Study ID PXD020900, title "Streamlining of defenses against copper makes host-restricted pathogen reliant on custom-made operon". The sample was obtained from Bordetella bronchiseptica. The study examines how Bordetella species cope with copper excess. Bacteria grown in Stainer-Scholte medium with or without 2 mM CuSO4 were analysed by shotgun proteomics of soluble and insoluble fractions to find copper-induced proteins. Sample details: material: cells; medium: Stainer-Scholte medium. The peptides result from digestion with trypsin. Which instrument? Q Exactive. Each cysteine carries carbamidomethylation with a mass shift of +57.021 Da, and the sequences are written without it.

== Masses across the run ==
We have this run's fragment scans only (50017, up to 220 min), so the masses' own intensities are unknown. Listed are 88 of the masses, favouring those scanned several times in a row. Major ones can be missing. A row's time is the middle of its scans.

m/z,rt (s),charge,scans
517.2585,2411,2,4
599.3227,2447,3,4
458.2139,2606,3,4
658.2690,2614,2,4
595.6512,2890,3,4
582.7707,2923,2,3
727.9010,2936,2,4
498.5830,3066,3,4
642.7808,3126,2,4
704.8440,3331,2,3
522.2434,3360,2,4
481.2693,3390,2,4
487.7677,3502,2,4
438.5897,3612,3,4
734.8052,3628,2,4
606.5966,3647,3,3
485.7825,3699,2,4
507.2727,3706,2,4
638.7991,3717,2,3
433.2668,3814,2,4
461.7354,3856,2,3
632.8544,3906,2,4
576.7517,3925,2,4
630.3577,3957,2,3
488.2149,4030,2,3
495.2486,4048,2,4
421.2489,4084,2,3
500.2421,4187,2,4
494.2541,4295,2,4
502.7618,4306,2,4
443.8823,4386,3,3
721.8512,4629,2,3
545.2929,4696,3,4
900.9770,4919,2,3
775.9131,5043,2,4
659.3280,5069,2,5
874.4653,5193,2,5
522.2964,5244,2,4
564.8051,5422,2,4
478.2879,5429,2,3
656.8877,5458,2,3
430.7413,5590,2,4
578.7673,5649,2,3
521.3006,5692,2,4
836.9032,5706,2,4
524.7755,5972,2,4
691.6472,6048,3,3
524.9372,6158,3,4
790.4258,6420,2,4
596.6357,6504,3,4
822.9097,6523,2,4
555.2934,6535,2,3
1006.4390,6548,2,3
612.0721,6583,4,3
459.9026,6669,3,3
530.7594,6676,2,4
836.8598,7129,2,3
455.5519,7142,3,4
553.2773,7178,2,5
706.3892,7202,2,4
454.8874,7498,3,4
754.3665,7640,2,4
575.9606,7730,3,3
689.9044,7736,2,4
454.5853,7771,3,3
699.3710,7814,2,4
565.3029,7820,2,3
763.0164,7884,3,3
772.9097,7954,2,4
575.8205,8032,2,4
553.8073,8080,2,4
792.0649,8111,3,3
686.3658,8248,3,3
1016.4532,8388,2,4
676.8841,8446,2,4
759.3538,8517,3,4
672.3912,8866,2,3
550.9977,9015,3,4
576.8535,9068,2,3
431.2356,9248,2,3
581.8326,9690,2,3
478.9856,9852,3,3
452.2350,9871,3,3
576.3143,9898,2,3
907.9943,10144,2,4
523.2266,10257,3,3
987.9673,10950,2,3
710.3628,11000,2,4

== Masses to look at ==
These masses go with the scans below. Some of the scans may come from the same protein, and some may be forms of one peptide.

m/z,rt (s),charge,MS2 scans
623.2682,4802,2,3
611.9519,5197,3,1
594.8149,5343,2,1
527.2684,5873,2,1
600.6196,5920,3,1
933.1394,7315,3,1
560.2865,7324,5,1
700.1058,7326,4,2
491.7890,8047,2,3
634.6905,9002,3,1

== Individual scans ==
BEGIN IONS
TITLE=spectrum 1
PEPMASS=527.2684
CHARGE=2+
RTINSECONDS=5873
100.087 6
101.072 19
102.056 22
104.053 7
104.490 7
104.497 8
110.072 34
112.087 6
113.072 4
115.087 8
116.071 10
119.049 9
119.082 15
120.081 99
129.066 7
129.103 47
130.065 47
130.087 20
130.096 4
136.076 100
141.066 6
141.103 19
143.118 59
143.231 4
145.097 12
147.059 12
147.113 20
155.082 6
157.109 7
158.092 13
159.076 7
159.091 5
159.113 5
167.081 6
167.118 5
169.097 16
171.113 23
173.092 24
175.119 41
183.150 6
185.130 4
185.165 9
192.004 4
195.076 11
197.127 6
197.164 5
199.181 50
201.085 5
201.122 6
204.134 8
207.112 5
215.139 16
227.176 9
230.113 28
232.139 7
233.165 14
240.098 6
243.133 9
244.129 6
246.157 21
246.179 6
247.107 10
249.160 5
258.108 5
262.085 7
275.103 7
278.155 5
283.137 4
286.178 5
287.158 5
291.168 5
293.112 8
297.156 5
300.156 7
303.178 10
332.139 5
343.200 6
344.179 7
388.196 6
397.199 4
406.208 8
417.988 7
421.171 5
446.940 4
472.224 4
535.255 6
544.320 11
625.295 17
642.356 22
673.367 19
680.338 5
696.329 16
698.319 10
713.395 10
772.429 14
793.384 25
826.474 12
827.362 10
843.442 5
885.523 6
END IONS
Peak annotations: 101.072 imm. Q | 102.056 imm. E | 104.053 imm. M | 129.103 y(1)-H2O | 130.087 y(1)-NH3 | 136.076 imm. Y | 147.113 y(1) | 199.181 a(2) | 227.176 b(2) | 278.155 y(2) | 406.208 y(3) | 535.255 y(4) | 698.319 y(5) | 827.362 y(6)
Best hit: LLEYEQMK [firm]
Source protein: Segregation and condensation protein A (scpA, A0ABR4RJ42)

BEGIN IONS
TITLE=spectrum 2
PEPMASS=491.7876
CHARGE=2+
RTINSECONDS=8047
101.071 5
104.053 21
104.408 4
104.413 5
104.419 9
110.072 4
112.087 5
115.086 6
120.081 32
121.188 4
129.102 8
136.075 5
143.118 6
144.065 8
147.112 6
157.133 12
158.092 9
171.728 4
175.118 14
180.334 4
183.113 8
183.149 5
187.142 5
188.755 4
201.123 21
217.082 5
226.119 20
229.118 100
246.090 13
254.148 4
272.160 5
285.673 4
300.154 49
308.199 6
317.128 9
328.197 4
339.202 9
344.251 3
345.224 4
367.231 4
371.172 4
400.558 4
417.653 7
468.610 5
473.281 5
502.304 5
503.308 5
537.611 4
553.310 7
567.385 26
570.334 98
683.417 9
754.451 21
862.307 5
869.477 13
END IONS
Peak annotations: 101.071 imm. Q | 112.087 imm. R-NH3 | 158.092 y(1)-NH3 | 175.118 y(1) | 201.123 a(2) | 226.119 int(PQ) | 229.118 b(2) | 272.160 a(3) | 285.673 y(5)++ | 300.154 b(3) | 328.197 y(3)-NH3 | 339.202 int(LPQ) | 345.224 y(3) | 473.281 y(4) | 553.310 y(5)-NH3 | 570.334 y(5) | 683.417 y(6) | 754.451 y(7) | 869.477 y(8)
Best hit: LDALPQLGR [firm]
Source protein: Segregation and condensation protein A (scpA, A0ABR4RJ42)

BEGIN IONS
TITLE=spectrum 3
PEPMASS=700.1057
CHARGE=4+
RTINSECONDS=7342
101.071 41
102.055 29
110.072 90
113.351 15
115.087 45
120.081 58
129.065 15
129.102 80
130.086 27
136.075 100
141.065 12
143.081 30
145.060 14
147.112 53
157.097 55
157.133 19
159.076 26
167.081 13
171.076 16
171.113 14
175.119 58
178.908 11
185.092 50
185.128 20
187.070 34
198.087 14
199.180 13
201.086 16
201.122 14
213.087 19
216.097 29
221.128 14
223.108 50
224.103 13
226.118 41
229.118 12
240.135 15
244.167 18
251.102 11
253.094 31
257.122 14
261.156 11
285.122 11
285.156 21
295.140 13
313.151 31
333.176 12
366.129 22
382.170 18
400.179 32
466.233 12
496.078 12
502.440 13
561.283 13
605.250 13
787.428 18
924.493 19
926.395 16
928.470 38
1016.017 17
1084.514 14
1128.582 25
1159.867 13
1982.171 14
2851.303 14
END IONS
Peak annotations: 101.071 imm. Q | 102.055 imm. E | 110.072 imm. H | 115.087 a(2) | 129.102 y(1)-H2O | 130.086 y(1)-NH3 | 136.075 imm. Y | 143.081 b(2) | 147.112 y(1) | 198.087 int(SGA-H2O) | 216.097 int(SGA) | 240.135 b(3) | 285.156 int(NIG) | 295.140 int(SPQ-H2O) | 313.151 int(SPQ) | 333.176 y(3) | 400.179 int(SPQS) | 787.428 y(7) | 924.493 y(8) | 928.470 b(18)-H2O++ | 1016.017 y(17)++ | 1128.582 y(19)++
Best hit: AAPSGASPQSEYIQHHLVHLNNIGEK [good]
Source protein: ATP synthase subunit a (atpB, Q7WEM3)

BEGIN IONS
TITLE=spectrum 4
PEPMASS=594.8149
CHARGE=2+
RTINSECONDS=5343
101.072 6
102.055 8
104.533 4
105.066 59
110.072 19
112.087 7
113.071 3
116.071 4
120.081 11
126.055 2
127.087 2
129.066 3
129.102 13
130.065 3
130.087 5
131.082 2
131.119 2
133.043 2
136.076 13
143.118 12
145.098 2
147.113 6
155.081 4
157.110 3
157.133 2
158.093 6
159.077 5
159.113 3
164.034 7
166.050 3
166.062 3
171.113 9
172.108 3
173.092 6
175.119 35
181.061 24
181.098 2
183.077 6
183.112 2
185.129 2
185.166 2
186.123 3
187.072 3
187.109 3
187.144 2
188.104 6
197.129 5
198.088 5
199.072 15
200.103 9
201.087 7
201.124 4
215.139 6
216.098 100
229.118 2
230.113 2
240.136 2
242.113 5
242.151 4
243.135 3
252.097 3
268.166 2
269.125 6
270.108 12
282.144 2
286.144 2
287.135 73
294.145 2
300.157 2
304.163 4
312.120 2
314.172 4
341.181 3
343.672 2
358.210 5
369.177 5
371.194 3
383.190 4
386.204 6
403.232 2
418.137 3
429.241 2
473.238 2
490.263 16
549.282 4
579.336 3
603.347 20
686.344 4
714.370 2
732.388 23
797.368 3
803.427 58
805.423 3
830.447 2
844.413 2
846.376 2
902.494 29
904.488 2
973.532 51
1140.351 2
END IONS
Peak annotations: 101.072 imm. Q | 102.055 imm. E | 112.087 imm. R-NH3 | 143.118 int(AV-CO) | 157.110 y(1)-H2O | 158.093 y(1)-NH3 | 159.113 int(SV-CO) | 171.113 int(AV) | 172.108 int(QA-CO) | 173.092 int(AE-CO) | 175.119 y(1) | 183.077 int(AE-H2O) | 183.112 int(IS-H2O) | 187.109 int(SV) | 188.104 a(2) | 198.088 b(2)-H2O | 199.072 b(2)-NH3 | 200.103 int(QA) | 201.087 int(AE) | 201.124 int(IS) | 215.139 int(EI-CO) | 216.098 b(2) | 229.118 int(VE) | 242.151 int(AVA) | 243.135 int(EI) | 269.125 b(3)-H2O | 270.108 b(3)-NH3 | 282.144 int(VAE-H2O) | 287.135 b(3) | 300.157 int(VAE) | 304.163 y(2) | 314.172 int(AEI) | 358.210 a(4) | 369.177 b(4)-NH3 | 371.194 int(AVAE) | 386.204 b(4) | 403.232 y(3) | 473.238 y(4)-NH3 | 490.263 y(4) | 603.347 y(5) | 732.388 y(6) | 803.427 y(7) | 902.494 y(8) | 973.532 y(9)
Best hit: SQAVAEISVER [firm]
Source protein: Segregation and condensation protein A (scpA, A0ABR4RJ42)

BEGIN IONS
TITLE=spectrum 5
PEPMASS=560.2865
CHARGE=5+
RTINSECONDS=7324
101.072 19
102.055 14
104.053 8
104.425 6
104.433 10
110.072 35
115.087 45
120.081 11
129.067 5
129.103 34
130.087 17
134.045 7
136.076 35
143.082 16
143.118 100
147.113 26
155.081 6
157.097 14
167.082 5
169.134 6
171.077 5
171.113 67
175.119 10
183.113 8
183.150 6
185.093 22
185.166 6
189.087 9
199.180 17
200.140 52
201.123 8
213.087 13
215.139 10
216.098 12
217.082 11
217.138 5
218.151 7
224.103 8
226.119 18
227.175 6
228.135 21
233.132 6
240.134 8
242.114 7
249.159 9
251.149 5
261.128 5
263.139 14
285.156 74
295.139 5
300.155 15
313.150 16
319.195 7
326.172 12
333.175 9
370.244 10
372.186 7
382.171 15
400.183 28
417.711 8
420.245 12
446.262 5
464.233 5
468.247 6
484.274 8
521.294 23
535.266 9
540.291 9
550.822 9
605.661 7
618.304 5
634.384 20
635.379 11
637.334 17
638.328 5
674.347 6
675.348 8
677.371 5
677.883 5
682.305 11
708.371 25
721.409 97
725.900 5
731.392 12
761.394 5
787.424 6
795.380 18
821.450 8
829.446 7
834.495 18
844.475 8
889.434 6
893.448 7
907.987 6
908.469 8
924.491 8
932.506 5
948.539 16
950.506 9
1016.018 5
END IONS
The same neutral mass as scan 3, at another charge and at about the same time. Recurring here: that scan's b(2), b(3), y(1), y(3), y(7), y(8) and y(17)++.
Peak annotations: 101.072 imm. Q | 102.055 imm. E | 110.072 imm. H | 115.087 a(2) | 129.103 y(1)-H2O | 130.087 y(1)-NH3 | 136.076 imm. Y | 143.082 b(2) | 147.113 y(1) | 240.134 b(3) | 333.175 y(3) | 446.262 y(4) | 605.661 y(15)+++ | 674.347 y(6) | 761.394 y(13)-NH3++ | 787.424 y(7) | 907.987 y(15)++ | 924.491 y(8) | 1016.018 y(17)++
Best hit: AAPSGASPQSEYIQHHLVHLNNIGEK [good]
Source protein: ATP synthase subunit a (atpB, Q7WEM3)
Looks chimeric with: GLNISITTTAK (2+, m/z 559.82): 171.113 b(2) | 218.151 y(2) | 285.156 b(3) | 319.195 y(3) | 420.245 y(4) | 521.294 y(5) | 721.409 y(7) | 834.495 y(8) | 948.539 y(9)

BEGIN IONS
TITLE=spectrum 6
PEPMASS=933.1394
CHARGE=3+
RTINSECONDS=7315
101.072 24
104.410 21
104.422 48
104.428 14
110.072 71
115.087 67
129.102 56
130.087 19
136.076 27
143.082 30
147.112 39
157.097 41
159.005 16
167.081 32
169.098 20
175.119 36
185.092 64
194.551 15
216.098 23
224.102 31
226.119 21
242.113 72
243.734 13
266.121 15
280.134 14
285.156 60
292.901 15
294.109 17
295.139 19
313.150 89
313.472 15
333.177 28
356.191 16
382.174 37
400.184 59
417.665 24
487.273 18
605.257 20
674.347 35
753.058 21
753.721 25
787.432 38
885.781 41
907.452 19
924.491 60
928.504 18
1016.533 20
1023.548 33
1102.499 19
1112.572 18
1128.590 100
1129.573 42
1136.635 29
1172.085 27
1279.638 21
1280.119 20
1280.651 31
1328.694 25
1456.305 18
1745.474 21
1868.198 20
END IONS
Same neutral mass as scan 5, at another charge and at about the same time. The peaks in common include scan 5's b(2), y(1), y(3), y(6), y(7) and y(8).
Peak annotations: 101.072 imm. Q | 110.072 imm. H | 115.087 a(2) | 129.102 y(1)-H2O | 130.087 y(1)-NH3 | 136.076 imm. Y | 143.082 b(2) | 147.112 y(1) | 216.098 int(SGA) | 224.102 int(PSG-H2O) | 242.113 int(PSG) | 285.156 int(NIG) | 295.139 int(SPQ-H2O) | 313.150 int(SPQ) | 333.177 y(3) | 400.184 int(SPQS) | 605.257 int(PQSEY) | 674.347 y(6) | 787.432 y(7) | 885.781 y(24)+++ | 907.452 y(8)-NH3 | 924.491 y(8) | 1023.548 y(9) | 1128.590 y(19)++ | 1136.635 y(10) | 1172.085 y(20)++ | 1279.638 y(23)++
Best hit: AAPSGASPQSEYIQHHLVHLNNIGEK [good]
Source protein: ATP synthase subunit a (atpB, Q7WEM3)

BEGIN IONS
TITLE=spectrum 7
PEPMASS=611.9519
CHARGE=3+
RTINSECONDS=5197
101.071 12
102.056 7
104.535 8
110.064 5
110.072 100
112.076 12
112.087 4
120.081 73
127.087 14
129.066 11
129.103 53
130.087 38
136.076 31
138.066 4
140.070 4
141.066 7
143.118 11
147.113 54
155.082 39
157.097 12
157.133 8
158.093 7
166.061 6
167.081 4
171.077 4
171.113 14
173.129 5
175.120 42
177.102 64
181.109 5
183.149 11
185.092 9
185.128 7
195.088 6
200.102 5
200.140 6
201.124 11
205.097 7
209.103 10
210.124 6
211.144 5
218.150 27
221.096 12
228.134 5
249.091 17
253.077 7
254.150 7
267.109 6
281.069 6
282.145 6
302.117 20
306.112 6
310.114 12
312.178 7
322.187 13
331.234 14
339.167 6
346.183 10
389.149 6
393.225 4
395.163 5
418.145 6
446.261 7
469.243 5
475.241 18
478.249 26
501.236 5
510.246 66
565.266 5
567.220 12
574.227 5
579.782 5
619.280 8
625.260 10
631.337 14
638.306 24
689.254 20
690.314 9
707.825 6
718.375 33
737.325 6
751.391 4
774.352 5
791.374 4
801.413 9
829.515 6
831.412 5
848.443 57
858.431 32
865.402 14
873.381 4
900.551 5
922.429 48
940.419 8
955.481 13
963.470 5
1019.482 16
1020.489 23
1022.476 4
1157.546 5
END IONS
Peak annotations: 102.056 imm. E | 110.072 imm. H | 112.087 imm. R-NH3 | 136.076 imm. Y | 158.093 y(1)-NH3 | 175.120 y(1) | 185.092 b(2)-CH4SO | 221.096 a(2) | 228.134 int(GLG) | 249.091 b(2) | 306.112 b(3) | 310.114 int(HGD) | 312.178 y(2) | 475.241 y(3) | 638.306 y(4) | 707.825 y(12)++ | 751.391 y(5) | 831.412 y(6)-NH3 | 848.443 y(6) | 963.470 y(7) | 1020.489 y(8) | 1157.546 y(9)
Best hit: M[Oxidation]TGLGAEHGDPLYYHR selected as M+1 [firm]
Source protein: ATP synthase subunit a (atpB, Q7WEM3)

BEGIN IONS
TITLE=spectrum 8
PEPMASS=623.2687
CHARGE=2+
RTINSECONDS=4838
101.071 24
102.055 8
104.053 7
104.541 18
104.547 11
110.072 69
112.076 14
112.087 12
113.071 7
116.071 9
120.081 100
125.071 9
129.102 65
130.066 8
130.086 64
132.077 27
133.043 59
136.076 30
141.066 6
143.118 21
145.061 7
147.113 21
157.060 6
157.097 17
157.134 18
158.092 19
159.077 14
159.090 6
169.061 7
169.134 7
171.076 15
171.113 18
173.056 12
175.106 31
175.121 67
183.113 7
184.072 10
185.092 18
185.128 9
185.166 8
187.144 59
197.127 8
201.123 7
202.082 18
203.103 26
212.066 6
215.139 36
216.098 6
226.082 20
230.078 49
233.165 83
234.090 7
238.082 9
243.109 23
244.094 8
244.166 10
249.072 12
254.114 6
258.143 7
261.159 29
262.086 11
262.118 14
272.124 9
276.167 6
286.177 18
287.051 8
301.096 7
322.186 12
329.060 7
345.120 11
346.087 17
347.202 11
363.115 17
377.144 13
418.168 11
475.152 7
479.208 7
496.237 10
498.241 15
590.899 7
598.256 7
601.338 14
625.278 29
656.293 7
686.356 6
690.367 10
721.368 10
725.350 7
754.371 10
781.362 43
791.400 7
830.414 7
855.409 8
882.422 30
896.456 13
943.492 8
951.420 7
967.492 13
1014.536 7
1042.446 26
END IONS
Peak annotations: none made
Best hit: no peptide assigned

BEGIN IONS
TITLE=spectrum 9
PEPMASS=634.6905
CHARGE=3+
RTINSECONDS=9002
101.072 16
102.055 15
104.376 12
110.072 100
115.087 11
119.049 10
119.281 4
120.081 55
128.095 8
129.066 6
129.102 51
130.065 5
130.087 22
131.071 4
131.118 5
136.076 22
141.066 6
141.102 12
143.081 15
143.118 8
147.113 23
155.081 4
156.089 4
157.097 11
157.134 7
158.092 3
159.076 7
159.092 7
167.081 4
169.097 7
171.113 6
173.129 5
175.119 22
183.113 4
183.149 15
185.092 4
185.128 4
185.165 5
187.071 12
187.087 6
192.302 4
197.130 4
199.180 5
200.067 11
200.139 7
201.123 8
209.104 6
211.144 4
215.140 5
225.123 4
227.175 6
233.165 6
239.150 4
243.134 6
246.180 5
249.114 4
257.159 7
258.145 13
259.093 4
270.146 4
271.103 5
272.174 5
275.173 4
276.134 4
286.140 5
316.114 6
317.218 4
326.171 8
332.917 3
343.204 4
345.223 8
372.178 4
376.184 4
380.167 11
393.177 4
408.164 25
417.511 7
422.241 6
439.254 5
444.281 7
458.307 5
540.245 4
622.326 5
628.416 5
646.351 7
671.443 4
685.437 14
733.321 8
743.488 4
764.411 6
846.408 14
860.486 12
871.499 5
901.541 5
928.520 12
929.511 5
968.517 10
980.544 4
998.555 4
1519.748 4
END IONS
Peak annotations: 102.055 imm. E | 110.072 imm. H | 115.087 a(2) | 143.081 b(2) | 158.092 y(1)-NH3 | 175.119 y(1) | 257.159 y(2)-NH3 | 270.146 int(ATP) | 345.223 y(3) | 458.307 y(4) | 628.416 y(6) | 685.437 y(7) | 764.411 b(9) | 871.499 y(9) | 928.520 y(10)
Best hit: AAAGAIHATPLGGEGGLIAVR [good]
Source protein: N-acetyltransferase YedL (L490_1039, A0ABR4RBB6)

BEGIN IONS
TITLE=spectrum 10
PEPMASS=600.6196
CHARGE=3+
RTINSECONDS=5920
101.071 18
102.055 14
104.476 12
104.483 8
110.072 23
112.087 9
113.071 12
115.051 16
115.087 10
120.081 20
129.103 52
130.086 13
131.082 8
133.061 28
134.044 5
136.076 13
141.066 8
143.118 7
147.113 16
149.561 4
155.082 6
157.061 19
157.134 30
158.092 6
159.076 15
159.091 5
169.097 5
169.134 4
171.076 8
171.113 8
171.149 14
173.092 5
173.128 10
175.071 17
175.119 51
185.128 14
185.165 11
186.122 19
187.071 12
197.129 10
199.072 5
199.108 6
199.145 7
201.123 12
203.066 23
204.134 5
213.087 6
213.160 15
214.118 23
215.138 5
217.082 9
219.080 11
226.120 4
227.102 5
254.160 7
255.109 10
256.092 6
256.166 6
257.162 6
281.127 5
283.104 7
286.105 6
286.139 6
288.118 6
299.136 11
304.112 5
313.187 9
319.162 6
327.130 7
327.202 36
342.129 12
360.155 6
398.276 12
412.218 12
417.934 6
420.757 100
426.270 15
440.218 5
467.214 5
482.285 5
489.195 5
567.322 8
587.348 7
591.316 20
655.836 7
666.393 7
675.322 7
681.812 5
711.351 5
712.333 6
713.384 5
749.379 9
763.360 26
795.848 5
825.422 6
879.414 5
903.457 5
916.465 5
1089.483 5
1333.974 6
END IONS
Peak annotations: 102.055 imm. E | 112.087 imm. R-NH3 | 158.092 y(1)-NH3 | 175.071 a(2) | 175.119 y(1) | 203.066 b(2) | 257.162 y(2)-NH3 | 286.105 b(3)-H2O | 288.118 int(TGE) | 304.112 b(3) | 342.129 int(PED) | 420.757 y(7)++ | 567.322 int(PRAEL) | 587.348 y(5) | 591.316 y(10)++ | 655.836 y(11)++ | 666.393 int(PRAELV) | 711.351 y(12)-H2O++
Best hit: SDTGEEPEDPRAELVR [good]
Source protein: Segregation and condensation protein A (scpA, A0ABR4RJ42)

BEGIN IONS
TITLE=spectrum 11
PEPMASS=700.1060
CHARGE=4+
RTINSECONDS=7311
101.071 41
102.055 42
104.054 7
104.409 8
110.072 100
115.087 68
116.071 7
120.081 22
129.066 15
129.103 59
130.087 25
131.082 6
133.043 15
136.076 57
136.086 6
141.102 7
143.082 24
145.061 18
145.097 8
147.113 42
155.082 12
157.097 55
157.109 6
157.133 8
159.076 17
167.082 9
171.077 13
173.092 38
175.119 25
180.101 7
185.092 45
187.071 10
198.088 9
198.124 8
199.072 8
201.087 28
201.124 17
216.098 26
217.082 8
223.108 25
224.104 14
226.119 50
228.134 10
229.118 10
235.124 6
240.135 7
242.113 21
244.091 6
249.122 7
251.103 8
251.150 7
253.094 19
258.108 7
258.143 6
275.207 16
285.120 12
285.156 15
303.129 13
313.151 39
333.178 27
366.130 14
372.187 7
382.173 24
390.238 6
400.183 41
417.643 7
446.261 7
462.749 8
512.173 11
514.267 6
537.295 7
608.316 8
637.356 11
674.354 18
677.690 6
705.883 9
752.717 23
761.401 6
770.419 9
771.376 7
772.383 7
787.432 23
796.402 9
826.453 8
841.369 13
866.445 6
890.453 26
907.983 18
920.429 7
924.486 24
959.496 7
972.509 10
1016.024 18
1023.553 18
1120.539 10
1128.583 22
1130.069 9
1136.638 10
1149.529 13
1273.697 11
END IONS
Same precursor as scan 3. Recurring here: scan 3's b(2), b(3), y(1), y(3), y(7), y(8), y(17)++ and y(19)++.
Peak annotations: 101.071 imm. Q | 102.055 imm. E | 110.072 imm. H | 115.087 a(2) | 129.103 y(1)-H2O | 130.087 y(1)-NH3 | 136.076 imm. Y | 143.082 b(2) | 147.113 y(1) | 198.088 int(SGA-H2O) | 216.098 int(SGA) | 224.104 int(PSG-H2O) | 240.135 b(3) | 242.113 int(PSG) | 258.143 y(2)-H2O | 285.156 int(NIG) | 303.129 int(SGAS) | 313.151 int(SPQ) | 333.178 y(3) | 400.183 int(SPQS) | 446.261 y(4) | 462.749 y(8)++ | 637.356 y(11)++ | 674.354 y(6) | 677.690 y(17)+++ | 705.883 y(12)++ | 752.717 y(19)+++ | 761.401 y(13)-NH3++ | 787.432 y(7) | 826.453 y(14)++ | 907.983 y(15)++ | 924.486 y(8) | 972.509 y(16)++ | 1016.024 y(17)++ | 1023.553 y(9) | 1128.583 y(19)++ | 1136.638 y(10) | 1273.697 y(11)
Best hit: AAPSGASPQSEYIQHHLVHLNNIGEK [firm]
Source protein: ATP synthase subunit a (atpB, Q7WEM3)

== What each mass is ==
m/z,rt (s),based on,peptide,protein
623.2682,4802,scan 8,unassigned,-
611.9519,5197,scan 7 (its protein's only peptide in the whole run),M[Oxidation]TGLGAEHGDPLYYHR selected as M+1,atpB (rests on one peptide)
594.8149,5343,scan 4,SQAVAEISVER,scpA
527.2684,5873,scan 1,LLEYEQMK,scpA
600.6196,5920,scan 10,SDTGEEPEDPRAELVR,scpA
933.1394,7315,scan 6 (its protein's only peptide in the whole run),AAPSGASPQSEYIQHHLVHLNNIGEK,atpB (rests on one peptide)
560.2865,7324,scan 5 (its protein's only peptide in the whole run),AAPSGASPQSEYIQHHLVHLNNIGEK,atpB (rests on one peptide)
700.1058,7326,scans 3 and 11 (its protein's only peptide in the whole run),AAPSGASPQSEYIQHHLVHLNNIGEK,atpB (rests on one peptide)
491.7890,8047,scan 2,LDALPQLGR,scpA
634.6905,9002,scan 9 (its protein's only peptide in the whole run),AAAGAIHATPLGGEGGLIAVR,N-acetyltransferase YedL (A0ABR4RBB6) (rests on one peptide)

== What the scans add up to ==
- Scans 1, 2, 4 and 10: 4 peptides of Segregation and condensation protein A (scpA, A0ABR4RJ42). These scans cover residues 130-145, 147-154, 160-168 and 173-183 of its 295 residues.
- Scans 3, 5, 6, 7 and 11: 2 peptides of ATP synthase subunit a (atpB, Q7WEM3). These scans cover residues 2-27 and 130-145 of its 293 residues.